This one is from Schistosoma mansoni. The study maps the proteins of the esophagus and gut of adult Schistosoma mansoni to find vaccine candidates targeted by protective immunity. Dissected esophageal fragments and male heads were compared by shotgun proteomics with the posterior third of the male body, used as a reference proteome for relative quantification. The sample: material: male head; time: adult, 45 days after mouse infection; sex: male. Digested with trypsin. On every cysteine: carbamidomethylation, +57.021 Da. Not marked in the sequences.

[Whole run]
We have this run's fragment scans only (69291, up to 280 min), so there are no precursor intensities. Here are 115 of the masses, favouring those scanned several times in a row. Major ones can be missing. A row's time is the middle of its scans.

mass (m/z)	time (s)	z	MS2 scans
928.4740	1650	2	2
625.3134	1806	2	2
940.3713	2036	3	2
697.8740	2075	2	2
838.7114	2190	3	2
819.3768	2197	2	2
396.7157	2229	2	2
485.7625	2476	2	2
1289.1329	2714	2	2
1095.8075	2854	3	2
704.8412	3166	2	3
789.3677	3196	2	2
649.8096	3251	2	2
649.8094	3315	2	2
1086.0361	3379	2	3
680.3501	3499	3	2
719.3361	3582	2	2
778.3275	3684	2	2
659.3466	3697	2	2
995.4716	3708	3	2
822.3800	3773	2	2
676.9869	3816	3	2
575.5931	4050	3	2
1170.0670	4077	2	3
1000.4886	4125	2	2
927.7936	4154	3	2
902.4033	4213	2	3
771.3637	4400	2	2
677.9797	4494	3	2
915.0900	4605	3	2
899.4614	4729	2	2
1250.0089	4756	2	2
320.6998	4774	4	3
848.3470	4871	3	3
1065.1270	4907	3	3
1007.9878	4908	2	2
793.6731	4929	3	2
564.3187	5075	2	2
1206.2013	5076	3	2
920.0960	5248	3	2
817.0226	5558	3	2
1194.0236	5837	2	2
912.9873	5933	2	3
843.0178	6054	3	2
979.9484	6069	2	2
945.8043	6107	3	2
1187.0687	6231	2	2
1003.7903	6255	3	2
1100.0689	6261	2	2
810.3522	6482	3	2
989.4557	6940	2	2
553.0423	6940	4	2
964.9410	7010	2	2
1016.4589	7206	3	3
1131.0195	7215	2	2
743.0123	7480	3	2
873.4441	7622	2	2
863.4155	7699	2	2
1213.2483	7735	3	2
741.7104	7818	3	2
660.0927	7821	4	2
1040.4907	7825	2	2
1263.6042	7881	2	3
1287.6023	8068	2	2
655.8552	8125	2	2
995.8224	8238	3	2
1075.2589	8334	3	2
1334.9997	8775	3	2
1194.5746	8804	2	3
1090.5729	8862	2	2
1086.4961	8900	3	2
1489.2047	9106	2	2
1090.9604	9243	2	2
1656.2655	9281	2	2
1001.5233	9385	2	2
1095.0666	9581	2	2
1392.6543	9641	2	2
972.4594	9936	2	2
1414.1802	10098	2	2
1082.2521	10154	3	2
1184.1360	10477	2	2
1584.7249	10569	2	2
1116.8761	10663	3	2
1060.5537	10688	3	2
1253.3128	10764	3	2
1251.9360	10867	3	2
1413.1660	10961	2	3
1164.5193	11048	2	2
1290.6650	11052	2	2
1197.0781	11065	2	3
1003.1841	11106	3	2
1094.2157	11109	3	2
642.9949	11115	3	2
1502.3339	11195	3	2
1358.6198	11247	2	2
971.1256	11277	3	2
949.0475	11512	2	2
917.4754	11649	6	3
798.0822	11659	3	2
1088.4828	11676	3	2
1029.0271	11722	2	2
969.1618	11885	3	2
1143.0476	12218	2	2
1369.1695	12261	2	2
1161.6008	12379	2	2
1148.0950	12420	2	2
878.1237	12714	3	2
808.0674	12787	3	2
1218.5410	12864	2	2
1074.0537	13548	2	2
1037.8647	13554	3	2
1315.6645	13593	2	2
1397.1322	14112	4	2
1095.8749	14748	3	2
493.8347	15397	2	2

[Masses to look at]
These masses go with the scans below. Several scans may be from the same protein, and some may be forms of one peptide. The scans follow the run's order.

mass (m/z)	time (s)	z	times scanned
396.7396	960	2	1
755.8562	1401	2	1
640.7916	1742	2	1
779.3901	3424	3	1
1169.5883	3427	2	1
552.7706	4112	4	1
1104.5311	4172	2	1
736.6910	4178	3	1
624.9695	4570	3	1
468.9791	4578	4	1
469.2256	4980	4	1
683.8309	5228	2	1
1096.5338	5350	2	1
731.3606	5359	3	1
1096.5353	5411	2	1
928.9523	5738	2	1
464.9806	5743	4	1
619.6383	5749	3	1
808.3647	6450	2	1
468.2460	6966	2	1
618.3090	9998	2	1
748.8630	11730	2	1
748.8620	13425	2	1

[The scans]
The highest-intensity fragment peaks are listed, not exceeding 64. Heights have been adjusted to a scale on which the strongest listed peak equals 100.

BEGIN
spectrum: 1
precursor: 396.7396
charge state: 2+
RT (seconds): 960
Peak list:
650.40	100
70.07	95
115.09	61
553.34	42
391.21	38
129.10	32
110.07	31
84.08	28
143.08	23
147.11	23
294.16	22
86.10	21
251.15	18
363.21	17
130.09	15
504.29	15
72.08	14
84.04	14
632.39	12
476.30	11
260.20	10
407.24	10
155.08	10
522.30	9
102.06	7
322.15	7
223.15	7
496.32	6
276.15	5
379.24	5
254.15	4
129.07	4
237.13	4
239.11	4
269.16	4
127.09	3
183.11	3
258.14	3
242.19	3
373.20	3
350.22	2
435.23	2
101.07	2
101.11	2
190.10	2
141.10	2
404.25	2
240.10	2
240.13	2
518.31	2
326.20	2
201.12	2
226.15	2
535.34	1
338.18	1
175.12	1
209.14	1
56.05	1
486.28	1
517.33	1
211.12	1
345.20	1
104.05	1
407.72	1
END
Candidate peptides:
* AAPGVHLK (98%)
Source protein: Voltage-dependent anion-selective channel,putative (G4M1U8)
Fragment assignments:
70.07 → imm(P)
72.08 → imm(V)
84.08 → imm(K-NH3)
86.10 → imm(L/I)
101.11 → imm(K)
110.07 → imm(H)
115.09 → a2
127.09 → internal PG-CO
129.10 → y1-H2O
130.09 → y1-NH3
143.08 → b2
147.11 → y1
155.08 → internal PG
209.14 → internal VH-CO
223.15 → internal HL-CO
237.13 → internal VH
240.13 → b3
242.19 → y2-H2O
251.15 → internal HL
254.15 → internal PGV
260.20 → y2
294.16 → internal GVH
350.22 → internal VHL
379.24 → y3-H2O
391.21 → internal PGVH
407.24 → internal GVHL
496.32 → y4
504.29 → internal PGVHL
553.34 → y5
650.40 → y6

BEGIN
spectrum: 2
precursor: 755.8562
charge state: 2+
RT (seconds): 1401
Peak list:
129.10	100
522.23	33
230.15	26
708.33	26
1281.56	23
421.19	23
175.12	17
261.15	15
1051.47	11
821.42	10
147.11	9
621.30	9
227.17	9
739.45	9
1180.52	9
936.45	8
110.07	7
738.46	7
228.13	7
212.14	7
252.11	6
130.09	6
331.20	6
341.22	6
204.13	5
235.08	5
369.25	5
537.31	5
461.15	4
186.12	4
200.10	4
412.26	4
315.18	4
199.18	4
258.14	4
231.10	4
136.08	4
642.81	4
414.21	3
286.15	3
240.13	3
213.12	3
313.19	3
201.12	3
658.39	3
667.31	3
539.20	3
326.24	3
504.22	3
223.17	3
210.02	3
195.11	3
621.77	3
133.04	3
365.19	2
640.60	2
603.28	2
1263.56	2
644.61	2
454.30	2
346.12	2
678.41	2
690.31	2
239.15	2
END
Candidate peptides:
* TKTEN(deam)DISVTCGGK (99%)
Source protein: Voltage-dependent anion-selective channel,putative (G4M1U8)
Fragment assignments:
129.10 → y1-H2O
130.09 → y1-NH3
133.04 → imm(C(cam))
147.11 → y1
186.12 → y2-H2O
201.12 → internal IS
204.13 → y2
212.14 → b2-H2O
213.12 → b2-NH3
230.15 → b2
231.10 → internal TE
261.15 → y3
313.19 → b3-H2O
331.20 → b3
346.12 → internal TEN(deam)
421.19 → y4
461.15 → internal TEN(deam)D
504.22 → y5-H2O
522.23 → y5
621.30 → y6
708.33 → y7
821.42 → y8
936.45 → y9
1051.47 → y10
1180.52 → y11
1263.56 → y12-H2O
1281.56 → y12

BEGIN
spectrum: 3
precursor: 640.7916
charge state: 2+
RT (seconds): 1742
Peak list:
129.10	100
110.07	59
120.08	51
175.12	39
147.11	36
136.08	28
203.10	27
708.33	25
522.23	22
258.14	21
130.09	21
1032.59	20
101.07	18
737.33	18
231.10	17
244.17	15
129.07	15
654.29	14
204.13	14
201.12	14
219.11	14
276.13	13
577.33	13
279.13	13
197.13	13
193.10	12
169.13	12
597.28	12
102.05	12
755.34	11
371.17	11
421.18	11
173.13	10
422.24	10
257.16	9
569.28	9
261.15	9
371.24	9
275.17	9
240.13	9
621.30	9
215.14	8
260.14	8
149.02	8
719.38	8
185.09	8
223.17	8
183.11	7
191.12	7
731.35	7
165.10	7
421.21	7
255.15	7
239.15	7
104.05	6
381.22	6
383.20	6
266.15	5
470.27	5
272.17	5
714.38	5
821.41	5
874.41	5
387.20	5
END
Relative to scan 2, this peptide measures about 230.13 Da lighter. Shared peaks include scan 2's y1, y2, y3, y4, y5, y6 and y7.
Candidate peptides:
* TENDISVTCGGK (99%)
Source protein: Voltage-dependent anion-selective channel,putative (G4M1U8)
Fragment assignments:
102.05 → imm(E)
129.10 → y1-H2O
130.09 → y1-NH3
147.11 → y1
203.10 → a2
204.13 → y2
231.10 → b2
261.15 → y3
421.18 → y4
522.23 → y5
621.30 → y6
708.33 → y7

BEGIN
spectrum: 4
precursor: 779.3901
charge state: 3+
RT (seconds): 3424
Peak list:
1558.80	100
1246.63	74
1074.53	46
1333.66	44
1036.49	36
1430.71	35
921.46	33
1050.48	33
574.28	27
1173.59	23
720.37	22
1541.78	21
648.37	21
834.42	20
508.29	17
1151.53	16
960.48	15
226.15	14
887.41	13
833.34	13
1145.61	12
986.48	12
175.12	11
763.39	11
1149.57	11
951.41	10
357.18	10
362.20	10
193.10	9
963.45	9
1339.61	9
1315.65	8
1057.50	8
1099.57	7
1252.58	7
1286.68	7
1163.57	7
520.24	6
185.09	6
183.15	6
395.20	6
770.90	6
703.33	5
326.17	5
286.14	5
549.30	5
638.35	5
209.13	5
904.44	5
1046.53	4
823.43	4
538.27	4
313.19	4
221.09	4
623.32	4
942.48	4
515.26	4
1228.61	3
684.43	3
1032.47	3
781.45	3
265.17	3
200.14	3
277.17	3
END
Candidate peptides:
* KLHEDLSHNVLVTM(ox)EPDSGAK (99%)
Source protein: Voltage-dependent anion-selective channel,putative (G4M1U8)
Fragment assignments:
200.14 → y2-H2O
362.20 → y4
508.29 → b4
574.28 → y6
623.32 → b5
703.33 → y7
823.43 → b7
833.34 → y8-NH3
887.41 → y9-CH4SO
921.46 → b16-H2O(2+)
942.48 → b8-H2O
951.41 → y9
960.48 → b8
986.48 → y10-CH4SO
1032.47 → y10-H2O
1050.48 → y10
1057.50 → b9-NH3
1074.53 → b9
1145.61 → a10
1163.57 → y11
1173.59 → b10
1286.68 → b11

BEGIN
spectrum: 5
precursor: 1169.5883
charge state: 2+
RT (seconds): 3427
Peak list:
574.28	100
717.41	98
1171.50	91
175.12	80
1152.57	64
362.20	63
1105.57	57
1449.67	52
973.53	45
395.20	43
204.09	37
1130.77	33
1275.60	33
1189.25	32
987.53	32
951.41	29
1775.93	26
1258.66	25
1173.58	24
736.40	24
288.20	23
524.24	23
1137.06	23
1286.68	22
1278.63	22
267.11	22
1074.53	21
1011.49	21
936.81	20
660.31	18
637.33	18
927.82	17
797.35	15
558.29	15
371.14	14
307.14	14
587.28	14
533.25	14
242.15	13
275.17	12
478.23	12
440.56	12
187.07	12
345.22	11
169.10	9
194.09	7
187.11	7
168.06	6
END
Candidate peptides:
* KLHEDLSHNVLVTM(ox)EPDSGAK picked at isotope +2 (90%)
Source protein: Voltage-dependent anion-selective channel,putative (G4M1U8)
Fragment assignments:
275.17 → y3
362.20 → y4
574.28 → y6
736.40 → b6
951.41 → y9
1074.53 → b9
1286.68 → b11

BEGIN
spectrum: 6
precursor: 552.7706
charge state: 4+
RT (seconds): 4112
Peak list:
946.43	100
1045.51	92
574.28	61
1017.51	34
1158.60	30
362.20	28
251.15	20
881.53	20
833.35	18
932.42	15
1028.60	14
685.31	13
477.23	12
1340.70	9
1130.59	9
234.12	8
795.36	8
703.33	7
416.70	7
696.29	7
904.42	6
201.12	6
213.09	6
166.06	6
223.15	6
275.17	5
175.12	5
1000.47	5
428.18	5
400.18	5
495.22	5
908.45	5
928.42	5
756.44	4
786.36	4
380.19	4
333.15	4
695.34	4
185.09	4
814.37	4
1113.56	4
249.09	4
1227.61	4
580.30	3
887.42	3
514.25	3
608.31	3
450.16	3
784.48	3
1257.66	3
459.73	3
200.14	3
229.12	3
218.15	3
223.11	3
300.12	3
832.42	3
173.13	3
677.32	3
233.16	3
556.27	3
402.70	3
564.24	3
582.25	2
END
Compared with scan 4, the neutral mass is about 128.10 Da lighter. The peaks in common include that scan's y4, y6 and y7. Shifted by that mass: scan 4's b4 to 380.19 (b3 here), b5 to 495.22 (b4 here), b7 to 695.34 (b6 here), b9 to 946.43 (b8 here), b10 to 1045.51 (b9 here).
Candidate peptides:
* LHEDLSHNVLVTM(ox)EPDSGAK (99%)
Source protein: Voltage-dependent anion-selective channel,putative (G4M1U8)
Fragment assignments:
185.09 → internal PD-CO
200.14 → y2-H2O
201.12 → y2-NH3
213.09 → internal PD
218.15 → y2
223.15 → a2
229.12 → internal DL
249.09 → internal TM(ox)
251.15 → b2
275.17 → y3
300.12 → internal PDS
362.20 → y4
380.19 → b3
416.70 → b7(2+)
428.18 → internal PDSGA
477.23 → y5
495.22 → b4
514.25 → b9-H2O(2+)
556.27 → y6-H2O
574.28 → y6
608.31 → b5
677.32 → b6-H2O
685.31 → y7-H2O
695.34 → b6
703.33 → y7
928.42 → b8-H2O
946.43 → b8
1017.51 → a9
1045.51 → b9
1130.59 → a10
1158.60 → b10
1257.66 → b11
1340.70 → b12-H2O

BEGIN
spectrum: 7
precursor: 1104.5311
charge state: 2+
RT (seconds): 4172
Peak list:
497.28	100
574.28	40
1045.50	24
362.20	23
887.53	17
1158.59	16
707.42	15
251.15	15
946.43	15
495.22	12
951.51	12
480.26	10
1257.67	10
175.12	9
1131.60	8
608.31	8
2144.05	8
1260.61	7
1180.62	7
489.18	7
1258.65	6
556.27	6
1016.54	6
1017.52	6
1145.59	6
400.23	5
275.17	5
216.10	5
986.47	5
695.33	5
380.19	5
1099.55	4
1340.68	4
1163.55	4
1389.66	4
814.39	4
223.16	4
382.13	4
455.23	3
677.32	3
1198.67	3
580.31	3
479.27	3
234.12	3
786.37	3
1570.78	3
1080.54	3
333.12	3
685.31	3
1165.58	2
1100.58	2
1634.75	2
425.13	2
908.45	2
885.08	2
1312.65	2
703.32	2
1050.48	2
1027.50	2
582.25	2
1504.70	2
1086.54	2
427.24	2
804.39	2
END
The same neutral mass as scan 6, at another charge. Shared peaks include scan 6's b8, b9, b10, b11, y3, y4, y6 and y7.
Candidate peptides:
* LHEDLSHNVLVTM(ox)EPDSGAK (99%)
Source protein: Voltage-dependent anion-selective channel,putative (G4M1U8)
Fragment assignments:
216.10 → internal SGA
223.16 → a2
251.15 → b2
275.17 → y3
362.20 → y4
380.19 → b3
382.13 → internal HED
495.22 → b4
556.27 → y6-H2O
574.28 → y6
580.31 → a5
608.31 → b5
677.32 → b6-H2O
685.31 → y7-H2O
695.33 → b6
703.32 → y7
814.39 → b7-H2O
946.43 → b8
1027.50 → b9-H2O
1045.50 → b9
1050.48 → y10
1158.59 → b10
1163.55 → y11
1257.67 → b11
1340.68 → b12-H2O
1570.78 → b14-CH4SO

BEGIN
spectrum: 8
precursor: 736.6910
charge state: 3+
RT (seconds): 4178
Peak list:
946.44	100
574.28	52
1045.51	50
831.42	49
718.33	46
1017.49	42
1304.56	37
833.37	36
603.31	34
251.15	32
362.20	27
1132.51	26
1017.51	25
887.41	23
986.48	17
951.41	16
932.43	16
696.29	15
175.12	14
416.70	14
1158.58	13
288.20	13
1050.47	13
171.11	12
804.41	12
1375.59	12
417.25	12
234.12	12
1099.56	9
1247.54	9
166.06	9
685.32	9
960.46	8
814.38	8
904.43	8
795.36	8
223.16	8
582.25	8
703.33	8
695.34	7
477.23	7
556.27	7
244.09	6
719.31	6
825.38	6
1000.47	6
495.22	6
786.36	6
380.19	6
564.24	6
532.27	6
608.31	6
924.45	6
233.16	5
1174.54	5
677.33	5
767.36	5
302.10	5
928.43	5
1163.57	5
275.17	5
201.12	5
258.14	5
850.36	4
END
The same neutral mass as scan 6, in a different charge state. Recurring here: that scan's b8, b9, b10, y3, y4, y5, y6 and y7.
Candidate peptides:
* LHEDLSHNVLVTM(ox)EPDSGAK (99%)
Source protein: Voltage-dependent anion-selective channel,putative (G4M1U8)
Fragment assignments:
201.12 → y2-NH3
223.16 → a2
251.15 → b2
258.14 → y3-NH3
275.17 → y3
362.20 → y4
380.19 → b3
416.70 → b7(2+)
477.23 → y5
495.22 → b4
556.27 → y6-H2O
574.28 → y6
608.31 → b5
677.33 → b6-H2O
685.32 → y7-H2O
695.34 → b6
703.33 → y7
786.36 → y8-CH4SO
814.38 → b7-H2O
850.36 → y8
887.41 → y9-CH4SO
928.43 → b8-H2O
946.44 → b8
951.41 → y9
986.48 → y10-CH4SO
1017.51 → a9
1045.51 → b9
1050.47 → y10
1099.56 → y11-CH4SO
1158.58 → b10
1163.57 → y11

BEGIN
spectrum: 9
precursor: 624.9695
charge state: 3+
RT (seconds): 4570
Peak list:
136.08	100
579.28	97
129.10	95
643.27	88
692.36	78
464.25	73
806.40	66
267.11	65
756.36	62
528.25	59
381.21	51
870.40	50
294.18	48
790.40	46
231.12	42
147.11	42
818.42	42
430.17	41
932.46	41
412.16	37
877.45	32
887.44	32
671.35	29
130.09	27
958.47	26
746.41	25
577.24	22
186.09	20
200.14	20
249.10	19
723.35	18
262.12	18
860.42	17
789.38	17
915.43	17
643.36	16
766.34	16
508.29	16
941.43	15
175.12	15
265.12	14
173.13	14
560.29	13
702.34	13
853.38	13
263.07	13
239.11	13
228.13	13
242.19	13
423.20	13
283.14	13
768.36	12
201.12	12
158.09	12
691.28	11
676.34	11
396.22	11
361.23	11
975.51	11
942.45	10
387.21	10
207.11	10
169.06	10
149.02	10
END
Candidate peptides:
* LKHEYFNANLDM(ox)SFK (99%)
Source protein: Voltage-dependent anion-selective channel,putative (G4M1U8)
Fragment assignments:
129.10 → y1-H2O
130.09 → y1-NH3
136.08 → imm(Y)
147.11 → y1
242.19 → b2
294.18 → y2
361.23 → b3-H2O
381.21 → y3
412.16 → internal HEY-H2O
430.17 → internal HEY
464.25 → y4-CH4SO
508.29 → b4
528.25 → y4
577.24 → internal HEYF
579.28 → y5-CH4SO
643.27 → y5
643.36 → a5
671.35 → b5
692.36 → y6-CH4SO
756.36 → y6
806.40 → y7-CH4SO
818.42 → b6
853.38 → y7-NH3
870.40 → y7
915.43 → b7-NH3
932.46 → b7
941.43 → y8

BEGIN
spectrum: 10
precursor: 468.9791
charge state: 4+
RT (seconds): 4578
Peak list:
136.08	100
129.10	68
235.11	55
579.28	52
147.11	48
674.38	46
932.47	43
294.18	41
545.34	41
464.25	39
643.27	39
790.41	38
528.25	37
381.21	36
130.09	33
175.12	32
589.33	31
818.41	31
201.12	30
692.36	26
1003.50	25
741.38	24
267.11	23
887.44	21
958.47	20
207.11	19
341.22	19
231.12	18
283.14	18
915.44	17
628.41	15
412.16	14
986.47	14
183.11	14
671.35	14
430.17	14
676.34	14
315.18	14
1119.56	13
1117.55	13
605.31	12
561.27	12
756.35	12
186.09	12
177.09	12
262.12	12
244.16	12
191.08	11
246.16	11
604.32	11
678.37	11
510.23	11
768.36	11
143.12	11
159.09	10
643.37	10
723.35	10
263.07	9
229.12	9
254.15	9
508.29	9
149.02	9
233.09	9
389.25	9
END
The same neutral mass as scan 9, in a different charge state and at about the same time. Shared peaks include scan 9's b6, b7, y1, y2, y3, y4, y5 and y6.
Candidate peptides:
* LKHEYFNANLDM(ox)SFK (99%)
Source protein: Voltage-dependent anion-selective channel,putative (G4M1U8)
Fragment assignments:
129.10 → y1-H2O
130.09 → y1-NH3
136.08 → imm(Y)
147.11 → y1
294.18 → y2
381.21 → y3
412.16 → internal HEY-H2O
430.17 → internal HEY
464.25 → y4-CH4SO
508.29 → b4
510.23 → y4-H2O
528.25 → y4
579.28 → y5-CH4SO
643.27 → y5
671.35 → b5
756.35 → y6
818.41 → b6
915.44 → b7-NH3
932.47 → b7
986.47 → b8-NH3
1003.50 → b8
1117.55 → b9

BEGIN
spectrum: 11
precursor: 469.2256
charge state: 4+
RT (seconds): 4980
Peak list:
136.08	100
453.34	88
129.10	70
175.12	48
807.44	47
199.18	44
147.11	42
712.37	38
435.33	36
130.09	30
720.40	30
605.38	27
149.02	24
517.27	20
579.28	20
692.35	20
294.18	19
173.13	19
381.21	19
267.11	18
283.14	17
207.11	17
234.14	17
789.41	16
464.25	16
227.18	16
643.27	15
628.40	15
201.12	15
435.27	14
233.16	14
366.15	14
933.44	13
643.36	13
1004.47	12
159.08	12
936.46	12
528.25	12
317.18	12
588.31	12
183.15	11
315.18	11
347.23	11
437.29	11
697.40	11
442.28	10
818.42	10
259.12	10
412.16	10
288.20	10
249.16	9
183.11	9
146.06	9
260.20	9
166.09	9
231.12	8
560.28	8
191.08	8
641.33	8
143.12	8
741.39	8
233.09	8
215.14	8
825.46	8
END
Relative to scan 10, the neutral mass is about 0.99 Da heavier. Recurring here: that scan's b6, y1, y2, y3, y4 and y5. Moved by the same mass: that scan's b7 to 933.44, b8 to 1004.47.
Candidate peptides:
* LKHEYFN(deam)ANLDM(ox)SFK (90%)
Source protein: Voltage-dependent anion-selective channel,putative (G4M1U8)
Fragment assignments:
129.10 → y1-H2O
130.09 → y1-NH3
136.08 → imm(Y)
147.11 → y1
294.18 → y2
381.21 → y3
464.25 → y4-CH4SO
528.25 → y4
579.28 → y5-CH4SO
643.27 → y5
818.42 → b6
933.44 → b7
1004.47 → b8

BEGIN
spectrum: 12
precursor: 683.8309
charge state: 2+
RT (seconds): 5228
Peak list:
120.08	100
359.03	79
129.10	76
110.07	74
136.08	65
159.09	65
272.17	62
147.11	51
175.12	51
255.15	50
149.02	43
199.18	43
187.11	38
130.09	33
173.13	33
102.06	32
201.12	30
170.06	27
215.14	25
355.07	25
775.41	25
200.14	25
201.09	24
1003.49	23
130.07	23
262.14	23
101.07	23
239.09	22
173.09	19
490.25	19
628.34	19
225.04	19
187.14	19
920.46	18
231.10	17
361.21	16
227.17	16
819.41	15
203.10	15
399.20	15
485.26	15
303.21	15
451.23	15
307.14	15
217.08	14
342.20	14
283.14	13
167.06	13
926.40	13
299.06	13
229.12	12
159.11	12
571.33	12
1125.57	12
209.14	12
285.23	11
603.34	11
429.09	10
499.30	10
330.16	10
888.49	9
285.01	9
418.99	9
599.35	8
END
Candidate peptides:
* WLM(ox)TSEIEVDK (99%)
Source protein: Voltage-dependent anion-selective channel,putative (G4M1U8)
Fragment assignments:
102.06 → imm(E)
129.10 → y1-H2O
130.09 → y1-NH3
147.11 → y1
159.09 → imm(W)
262.14 → y2
272.17 → a2
361.21 → y3
490.25 → y4
603.34 → y5
819.41 → y7
920.46 → y8
1003.49 → y9-CH4SO

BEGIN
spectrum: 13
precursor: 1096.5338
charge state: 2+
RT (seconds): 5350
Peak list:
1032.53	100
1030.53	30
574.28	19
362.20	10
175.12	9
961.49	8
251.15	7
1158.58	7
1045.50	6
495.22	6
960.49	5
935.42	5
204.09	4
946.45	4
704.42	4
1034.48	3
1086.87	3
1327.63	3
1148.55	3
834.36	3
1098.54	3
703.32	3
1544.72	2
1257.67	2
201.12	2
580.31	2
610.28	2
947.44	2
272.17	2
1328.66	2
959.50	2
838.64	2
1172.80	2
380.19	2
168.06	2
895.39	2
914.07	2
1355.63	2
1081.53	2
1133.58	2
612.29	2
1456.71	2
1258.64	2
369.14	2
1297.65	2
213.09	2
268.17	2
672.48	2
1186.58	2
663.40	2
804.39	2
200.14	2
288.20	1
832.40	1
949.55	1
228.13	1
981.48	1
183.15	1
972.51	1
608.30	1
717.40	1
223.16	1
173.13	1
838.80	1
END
Compared with scan 7, the neutral mass is about 15.99 Da lighter. Recurring here: that scan's b5, b8, b9, b10, b11, y4, y6 and y7. Moved by the same mass: that scan's y10 to 1034.48.
Candidate peptides:
* LHEDLSHNVLVTMEPDSGAK (99%)
Source protein: Voltage-dependent anion-selective channel,putative (G4M1U8)
Fragment assignments:
200.14 → y2-H2O
201.12 → y2-NH3
223.16 → a2
251.15 → b2
362.20 → y4
380.19 → b3
495.22 → b4
574.28 → y6
580.31 → a5
608.30 → b5
703.32 → y7
832.40 → b7
834.36 → y8
935.42 → y9
946.45 → b8
1034.48 → y10
1045.50 → b9
1158.58 → b10
1257.67 → b11

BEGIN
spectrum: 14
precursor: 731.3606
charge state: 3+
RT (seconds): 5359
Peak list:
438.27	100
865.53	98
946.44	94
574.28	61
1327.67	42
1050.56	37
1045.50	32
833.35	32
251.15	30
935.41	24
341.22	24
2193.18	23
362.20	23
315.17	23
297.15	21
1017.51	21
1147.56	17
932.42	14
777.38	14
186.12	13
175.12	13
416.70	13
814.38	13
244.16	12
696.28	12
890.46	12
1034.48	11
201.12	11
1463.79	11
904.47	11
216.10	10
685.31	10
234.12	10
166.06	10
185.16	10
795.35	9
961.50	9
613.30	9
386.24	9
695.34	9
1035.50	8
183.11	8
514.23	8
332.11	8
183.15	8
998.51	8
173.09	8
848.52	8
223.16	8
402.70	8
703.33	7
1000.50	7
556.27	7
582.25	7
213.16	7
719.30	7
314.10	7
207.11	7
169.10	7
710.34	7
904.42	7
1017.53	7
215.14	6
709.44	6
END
Same neutral mass as scan 13, at another charge and at about the same time. Shared peaks include scan 13's b2, b8, b9, y4, y6, y7, y9 and y10.
Candidate peptides:
* LHEDLSHNVLVTMEPDSGAK (99%)
Source protein: Voltage-dependent anion-selective channel,putative (G4M1U8)
Fragment assignments:
173.09 → y4-NH3(2+)
201.12 → y2-NH3
216.10 → internal SGA
223.16 → a2
251.15 → b2
362.20 → y4
416.70 → b7(2+)
556.27 → y6-H2O
574.28 → y6
685.31 → y7-H2O
695.34 → b6
703.33 → y7
814.38 → b7-H2O
935.41 → y9
946.44 → b8
1017.51 → a9
1034.48 → y10
1045.50 → b9
1147.56 → y11

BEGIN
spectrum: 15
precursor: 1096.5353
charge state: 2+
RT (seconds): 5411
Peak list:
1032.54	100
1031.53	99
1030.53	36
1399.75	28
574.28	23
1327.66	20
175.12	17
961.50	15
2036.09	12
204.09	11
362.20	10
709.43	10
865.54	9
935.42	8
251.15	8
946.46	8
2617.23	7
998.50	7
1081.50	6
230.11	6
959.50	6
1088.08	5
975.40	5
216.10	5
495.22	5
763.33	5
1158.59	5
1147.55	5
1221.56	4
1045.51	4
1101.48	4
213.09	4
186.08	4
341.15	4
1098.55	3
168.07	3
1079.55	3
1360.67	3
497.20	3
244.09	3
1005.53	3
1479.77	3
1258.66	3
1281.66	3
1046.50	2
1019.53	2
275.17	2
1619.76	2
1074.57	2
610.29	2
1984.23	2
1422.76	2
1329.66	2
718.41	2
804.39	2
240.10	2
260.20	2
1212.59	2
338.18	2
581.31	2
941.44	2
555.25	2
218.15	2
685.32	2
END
Same precursor as scan 13. Recurring here: scan 13's b2, b4, b9, b10, y4, y6 and y9.
Candidate peptides:
* LHEDLSHNVLVTMEPDSGAK (90%)
Source protein: Voltage-dependent anion-selective channel,putative (G4M1U8)
Fragment assignments:
218.15 → y2
251.15 → b2
275.17 → y3
362.20 → y4
495.22 → b4
574.28 → y6
685.32 → y7-H2O
935.42 → y9
1045.51 → b9
1147.55 → y11
1158.59 → b10
1360.67 → y13

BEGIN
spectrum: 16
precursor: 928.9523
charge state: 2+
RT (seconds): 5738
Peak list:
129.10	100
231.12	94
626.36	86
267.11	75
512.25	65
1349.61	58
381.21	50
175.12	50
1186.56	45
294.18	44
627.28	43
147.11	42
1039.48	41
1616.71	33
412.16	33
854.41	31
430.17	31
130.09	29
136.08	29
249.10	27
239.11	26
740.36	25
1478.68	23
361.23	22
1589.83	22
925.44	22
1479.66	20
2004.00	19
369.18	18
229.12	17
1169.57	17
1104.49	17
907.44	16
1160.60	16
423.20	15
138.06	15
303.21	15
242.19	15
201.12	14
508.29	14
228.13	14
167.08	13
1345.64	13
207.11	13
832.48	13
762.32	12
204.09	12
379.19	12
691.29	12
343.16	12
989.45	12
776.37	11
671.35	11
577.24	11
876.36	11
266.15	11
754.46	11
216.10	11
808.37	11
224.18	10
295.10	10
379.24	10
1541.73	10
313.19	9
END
Against scan 9, this peptide measures about 16.00 Da lighter. The peaks in common include scan 9's b2, b4, b5, y1, y2 and y3. Moved by the same mass: that scan's y4 to 512.25, y5 to 627.28, y6 to 740.36, y7 to 854.41, y8 to 925.44.
Candidate peptides:
* LKHEYFNANLDMSFK (99%)
Source protein: Voltage-dependent anion-selective channel,putative (G4M1U8)
Fragment assignments:
129.10 → y1-H2O
130.09 → y1-NH3
136.08 → imm(Y)
147.11 → y1
201.12 → internal LD-CO
224.18 → b2-H2O
228.13 → internal NL
229.12 → internal LD
239.11 → internal HE-CO
242.19 → b2
249.10 → internal HE-H2O
267.11 → internal HE
294.18 → y2
343.16 → internal NLD
361.23 → b3-H2O
379.24 → b3
381.21 → y3
412.16 → internal HEY-H2O
430.17 → internal HEY
508.29 → b4
512.25 → y4
577.24 → internal HEYF
627.28 → y5
671.35 → b5
740.36 → y6
808.37 → y13(2+)
854.41 → y7
907.44 → y8-H2O
925.44 → y8
1039.48 → y9
1186.56 → y10
1345.64 → b11
1349.61 → y11

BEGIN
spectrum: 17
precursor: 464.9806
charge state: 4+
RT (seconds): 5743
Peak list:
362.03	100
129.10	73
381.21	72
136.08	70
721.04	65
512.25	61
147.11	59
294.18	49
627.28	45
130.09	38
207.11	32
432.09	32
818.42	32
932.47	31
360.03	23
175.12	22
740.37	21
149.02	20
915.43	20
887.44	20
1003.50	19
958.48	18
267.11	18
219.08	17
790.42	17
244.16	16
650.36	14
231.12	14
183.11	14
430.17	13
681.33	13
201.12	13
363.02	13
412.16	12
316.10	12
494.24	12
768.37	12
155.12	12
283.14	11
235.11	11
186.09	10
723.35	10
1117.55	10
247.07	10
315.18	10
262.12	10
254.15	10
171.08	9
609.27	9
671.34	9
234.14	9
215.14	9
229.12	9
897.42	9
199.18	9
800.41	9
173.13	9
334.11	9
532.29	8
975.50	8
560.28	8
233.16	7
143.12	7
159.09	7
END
The same neutral mass as scan 16, at another charge and at about the same time. Recurring here: scan 16's b5, y1, y2, y3, y4, y5 and y6.
Candidate peptides:
* LKHEYFNANLDMSFK (99%)
Source protein: Voltage-dependent anion-selective channel,putative (G4M1U8)
Fragment assignments:
129.10 → y1-H2O
130.09 → y1-NH3
136.08 → imm(Y)
147.11 → y1
186.09 → internal NA
201.12 → internal LD-CO
207.11 → internal SF-CO
219.08 → internal MS
229.12 → internal LD
235.11 → internal SF
247.07 → internal DM
262.12 → internal FN
267.11 → internal HE
294.18 → y2
316.10 → internal DMS-H2O
334.11 → internal DMS
381.21 → y3
412.16 → internal HEY-H2O
430.17 → internal HEY
494.24 → y4-H2O
512.25 → y4
609.27 → y5-H2O
627.28 → y5
671.34 → b5
723.35 → y6-NH3
740.37 → y6
790.42 → a6
800.41 → b6-H2O
818.42 → b6
915.43 → b7-NH3
932.47 → b7
975.50 → a8
1003.50 → b8
1117.55 → b9

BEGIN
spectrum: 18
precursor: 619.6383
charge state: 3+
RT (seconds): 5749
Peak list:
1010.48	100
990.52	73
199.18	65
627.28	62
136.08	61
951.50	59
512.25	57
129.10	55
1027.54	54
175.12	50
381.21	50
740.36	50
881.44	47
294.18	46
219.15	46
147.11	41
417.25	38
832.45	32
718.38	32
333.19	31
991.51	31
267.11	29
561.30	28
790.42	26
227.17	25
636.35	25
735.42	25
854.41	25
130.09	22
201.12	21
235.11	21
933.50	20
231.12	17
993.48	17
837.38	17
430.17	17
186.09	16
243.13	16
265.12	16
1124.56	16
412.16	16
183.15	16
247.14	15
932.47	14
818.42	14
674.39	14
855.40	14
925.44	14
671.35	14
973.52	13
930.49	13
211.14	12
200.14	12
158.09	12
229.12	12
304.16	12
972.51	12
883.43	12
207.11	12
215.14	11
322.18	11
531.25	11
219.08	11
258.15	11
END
The same neutral mass as scan 17, at another charge and at about the same time. The peaks in common include that scan's b6, b7, y1, y2, y3, y4, y5 and y6.
Candidate peptides:
* LKHEYFNANLDMSFK (99%)
Source protein: Voltage-dependent anion-selective channel,putative (G4M1U8)
Fragment assignments:
129.10 → y1-H2O
130.09 → y1-NH3
136.08 → imm(Y)
147.11 → y1
294.18 → y2
381.21 → y3
412.16 → internal HEY-H2O
430.17 → internal HEY
512.25 → y4
627.28 → y5
671.35 → b5
740.36 → y6
790.42 → a6
818.42 → b6
837.38 → y7-NH3
854.41 → y7
925.44 → y8
932.47 → b7

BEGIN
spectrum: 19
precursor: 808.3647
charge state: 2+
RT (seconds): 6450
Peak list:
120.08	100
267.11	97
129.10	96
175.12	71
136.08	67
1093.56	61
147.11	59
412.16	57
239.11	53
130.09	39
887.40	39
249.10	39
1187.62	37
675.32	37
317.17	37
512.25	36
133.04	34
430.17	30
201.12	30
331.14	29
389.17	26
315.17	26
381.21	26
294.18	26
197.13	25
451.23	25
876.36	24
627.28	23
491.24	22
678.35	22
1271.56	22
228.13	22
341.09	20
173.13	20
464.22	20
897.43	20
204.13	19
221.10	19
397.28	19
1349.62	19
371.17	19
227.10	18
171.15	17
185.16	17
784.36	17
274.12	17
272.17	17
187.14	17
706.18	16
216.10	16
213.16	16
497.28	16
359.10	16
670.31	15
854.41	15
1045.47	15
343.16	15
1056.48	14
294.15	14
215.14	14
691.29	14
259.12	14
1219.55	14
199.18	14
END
Compared with scan 16, this peptide measures about 241.18 Da lighter. The peaks in common include scan 16's y1, y2, y3, y4, y5, y7 and y11. Moved by the same mass: that scan's b5 to 430.17 (b3 here).
Candidate peptides:
* HEYFNANLDMSFK (99%)
Source protein: Voltage-dependent anion-selective channel,putative (G4M1U8)
Fragment assignments:
120.08 → imm(F)
129.10 → y1-H2O
130.09 → y1-NH3
136.08 → imm(Y)
147.11 → y1
228.13 → internal NL
239.11 → a2
249.10 → b2-H2O
267.11 → b2
294.18 → y2
343.16 → internal NLD
381.21 → y3
412.16 → b3-H2O
430.17 → b3
512.25 → y4
627.28 → y5
691.29 → b5
854.41 → y7
876.36 → b7
1349.62 → y11

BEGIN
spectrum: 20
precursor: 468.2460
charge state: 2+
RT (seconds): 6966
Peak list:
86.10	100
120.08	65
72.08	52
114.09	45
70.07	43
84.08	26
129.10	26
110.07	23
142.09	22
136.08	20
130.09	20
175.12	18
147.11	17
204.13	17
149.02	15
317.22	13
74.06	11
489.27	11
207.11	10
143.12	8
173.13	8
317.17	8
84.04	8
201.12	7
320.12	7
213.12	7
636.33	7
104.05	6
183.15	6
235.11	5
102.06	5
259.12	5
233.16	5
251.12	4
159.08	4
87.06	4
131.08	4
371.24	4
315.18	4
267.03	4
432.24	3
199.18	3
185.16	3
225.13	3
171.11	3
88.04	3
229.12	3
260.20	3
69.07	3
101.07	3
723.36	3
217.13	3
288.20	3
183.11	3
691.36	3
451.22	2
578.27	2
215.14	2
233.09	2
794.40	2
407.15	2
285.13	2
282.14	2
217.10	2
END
Candidate peptides:
* (ac)-VASFGDLGK (99%)
Source protein: Voltage-dependent anion-selective channel,putative (G4M1U8)
Fragment assignments:
72.08 → imm(V)
84.08 → imm(K-NH3)
86.10 → imm(L/I)
88.04 → imm(D)
114.09 → a1
120.08 → imm(F)
129.10 → y1-H2O
130.09 → y1-NH3
131.08 → internal AS-CO
142.09 → b1
143.12 → internal LG-CO
147.11 → y1
159.08 → internal AS
171.11 → internal LG
201.12 → internal DL-CO
204.13 → y2
207.11 → internal SF-CO
213.12 → b2
217.10 → internal SF-H2O
229.12 → internal DL
235.11 → internal SF
282.14 → b3-H2O
317.22 → y3
320.12 → internal FGD
407.15 → internal SFGD
432.24 → y4
489.27 → y5
636.33 → y6
723.36 → y7
794.40 → y8

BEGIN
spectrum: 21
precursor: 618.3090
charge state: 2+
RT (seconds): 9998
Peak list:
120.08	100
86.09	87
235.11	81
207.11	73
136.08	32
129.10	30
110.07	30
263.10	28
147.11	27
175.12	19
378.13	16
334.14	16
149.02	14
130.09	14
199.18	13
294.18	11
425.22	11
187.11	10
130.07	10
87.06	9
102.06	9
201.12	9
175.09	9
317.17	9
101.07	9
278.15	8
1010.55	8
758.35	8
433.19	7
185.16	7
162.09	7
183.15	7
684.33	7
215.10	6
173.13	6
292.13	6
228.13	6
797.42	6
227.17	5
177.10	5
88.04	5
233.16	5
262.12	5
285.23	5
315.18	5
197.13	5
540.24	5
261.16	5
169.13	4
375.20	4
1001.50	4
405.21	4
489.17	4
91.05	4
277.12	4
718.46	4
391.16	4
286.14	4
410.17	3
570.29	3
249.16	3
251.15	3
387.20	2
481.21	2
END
Candidate peptides:
* SFGFLNFEFK (99%)
Source protein: Voltage-dependent anion-selective channel,putative (G4M1U8)
Fragment assignments:
87.06 → imm(N)
102.06 → imm(E)
120.08 → imm(F)
129.10 → y1-H2O
130.09 → y1-NH3
147.11 → y1
207.11 → a2
235.11 → b2
292.13 → b3
294.18 → y2
375.20 → internal FLN
391.16 → internal NFE
405.21 → y3-H2O
570.29 → y4
684.33 → y5
797.42 → y6
1001.50 → y8

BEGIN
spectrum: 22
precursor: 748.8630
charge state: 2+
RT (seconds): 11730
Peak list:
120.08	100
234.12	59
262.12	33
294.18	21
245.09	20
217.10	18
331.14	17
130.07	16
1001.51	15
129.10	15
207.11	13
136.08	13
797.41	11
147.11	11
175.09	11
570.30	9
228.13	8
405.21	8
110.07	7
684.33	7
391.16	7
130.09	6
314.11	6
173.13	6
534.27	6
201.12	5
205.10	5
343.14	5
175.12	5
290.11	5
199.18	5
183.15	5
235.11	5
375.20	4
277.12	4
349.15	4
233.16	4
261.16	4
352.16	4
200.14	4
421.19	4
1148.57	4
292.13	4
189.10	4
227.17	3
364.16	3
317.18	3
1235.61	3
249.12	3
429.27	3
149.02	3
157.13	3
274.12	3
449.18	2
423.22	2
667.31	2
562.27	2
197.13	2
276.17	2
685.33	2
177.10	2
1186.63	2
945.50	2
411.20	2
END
Relative to scan 21, the neutral mass is about 261.11 Da heavier. Recurring here: that scan's y1, y2, y4, y5, y6 and y8.
Candidate peptides:
* NFSFGFLNFEFK (99%)
Source protein: Voltage-dependent anion-selective channel,putative (G4M1U8)
Fragment assignments:
120.08 → imm(F)
129.10 → y1-H2O
130.09 → y1-NH3
147.11 → y1
177.10 → internal FG-CO
200.14 → internal LN-CO
205.10 → internal FG
207.11 → internal FS-CO
217.10 → internal FS-H2O
228.13 → internal LN
233.16 → internal FL-CO
234.12 → a2
235.11 → internal FS
245.09 → b2-NH3
249.12 → internal FE-CO
261.16 → internal FL
262.12 → b2
274.12 → internal SFG-H2O
276.17 → y2-H2O
277.12 → internal FE
292.13 → internal SFG
294.18 → y2
331.14 → b3-H2O
349.15 → b3
352.16 → internal FGF
375.20 → internal FLN
391.16 → internal NFE
405.21 → y3-H2O
423.22 → y3
570.30 → y4
667.31 → y5-NH3
684.33 → y5
797.41 → y6
1001.51 → y8
1148.57 → y9
1235.61 → y10

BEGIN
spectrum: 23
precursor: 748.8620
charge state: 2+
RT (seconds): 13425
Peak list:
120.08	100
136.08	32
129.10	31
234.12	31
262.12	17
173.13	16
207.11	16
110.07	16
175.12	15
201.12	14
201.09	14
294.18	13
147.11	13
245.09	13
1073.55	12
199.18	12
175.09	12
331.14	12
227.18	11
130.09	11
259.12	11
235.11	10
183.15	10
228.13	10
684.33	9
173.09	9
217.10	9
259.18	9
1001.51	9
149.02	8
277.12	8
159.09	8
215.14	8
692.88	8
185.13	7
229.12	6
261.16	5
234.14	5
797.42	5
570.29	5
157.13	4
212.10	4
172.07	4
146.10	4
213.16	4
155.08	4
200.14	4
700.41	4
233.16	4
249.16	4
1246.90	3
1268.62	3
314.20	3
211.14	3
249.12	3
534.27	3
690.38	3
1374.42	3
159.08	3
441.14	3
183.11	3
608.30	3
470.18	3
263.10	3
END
Same precursor as scan 22, but 28 min later. Recurring here: that scan's b2, y1, y2, y4, y5, y6 and y8.
Candidate peptides:
* NFSFGFLNFEFK (99%)
Source protein: Voltage-dependent anion-selective channel,putative (G4M1U8)
Fragment assignments:
120.08 → imm(F)
129.10 → y1-H2O
130.09 → y1-NH3
147.11 → y1
234.12 → a2
245.09 → b2-NH3
262.12 → b2
294.18 → y2
331.14 → b3-H2O
570.29 → y4
684.33 → y5
797.42 → y6
1001.51 → y8

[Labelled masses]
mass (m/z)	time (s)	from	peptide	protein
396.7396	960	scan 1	AAPGVHLK	Voltage-dependent anion-selective channel,putative (G4M1U8)
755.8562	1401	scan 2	TKTEN(deam)DISVTCGGK	Voltage-dependent anion-selective channel,putative (G4M1U8)
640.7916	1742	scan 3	TENDISVTCGGK	Voltage-dependent anion-selective channel,putative (G4M1U8)
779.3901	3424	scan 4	KLHEDLSHNVLVTM(ox)EPDSGAK	Voltage-dependent anion-selective channel,putative (G4M1U8)
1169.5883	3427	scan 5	KLHEDLSHNVLVTM(ox)EPDSGAK picked at isotope +2	Voltage-dependent anion-selective channel,putative (G4M1U8)
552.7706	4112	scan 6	LHEDLSHNVLVTM(ox)EPDSGAK	Voltage-dependent anion-selective channel,putative (G4M1U8)
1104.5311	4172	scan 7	LHEDLSHNVLVTM(ox)EPDSGAK	Voltage-dependent anion-selective channel,putative (G4M1U8)
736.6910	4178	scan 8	LHEDLSHNVLVTM(ox)EPDSGAK	Voltage-dependent anion-selective channel,putative (G4M1U8)
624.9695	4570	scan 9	LKHEYFNANLDM(ox)SFK	Voltage-dependent anion-selective channel,putative (G4M1U8)
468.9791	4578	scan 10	LKHEYFNANLDM(ox)SFK	Voltage-dependent anion-selective channel,putative (G4M1U8)
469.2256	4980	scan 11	LKHEYFN(deam)ANLDM(ox)SFK	Voltage-dependent anion-selective channel,putative (G4M1U8)
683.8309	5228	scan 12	WLM(ox)TSEIEVDK	Voltage-dependent anion-selective channel,putative (G4M1U8)
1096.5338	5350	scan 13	LHEDLSHNVLVTMEPDSGAK	Voltage-dependent anion-selective channel,putative (G4M1U8)
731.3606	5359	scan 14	LHEDLSHNVLVTMEPDSGAK	Voltage-dependent anion-selective channel,putative (G4M1U8)
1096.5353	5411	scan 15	LHEDLSHNVLVTMEPDSGAK	Voltage-dependent anion-selective channel,putative (G4M1U8)
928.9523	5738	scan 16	LKHEYFNANLDMSFK	Voltage-dependent anion-selective channel,putative (G4M1U8)
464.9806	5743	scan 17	LKHEYFNANLDMSFK	Voltage-dependent anion-selective channel,putative (G4M1U8)
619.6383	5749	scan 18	LKHEYFNANLDMSFK	Voltage-dependent anion-selective channel,putative (G4M1U8)
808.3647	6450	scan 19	HEYFNANLDMSFK	Voltage-dependent anion-selective channel,putative (G4M1U8)
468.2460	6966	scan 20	(ac)-VASFGDLGK	Voltage-dependent anion-selective channel,putative (G4M1U8)
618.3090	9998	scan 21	SFGFLNFEFK	Voltage-dependent anion-selective channel,putative (G4M1U8)
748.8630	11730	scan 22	NFSFGFLNFEFK	Voltage-dependent anion-selective channel,putative (G4M1U8)
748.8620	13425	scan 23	NFSFGFLNFEFK	Voltage-dependent anion-selective channel,putative (G4M1U8)

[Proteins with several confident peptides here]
- Scans 1, 2, 3, 4, 5, 6, 7, 8, 9, 10, 11, 12, 13, 14, 15, 16, 17, 18, 19, 20, 21, 22 and 23: 11 peptides of Voltage-dependent anion-selective channel,putative (G4M1U8). These scans cover residues 2-10, 19-44, 62-69, 76-107 and 115-129 of its 282 residues.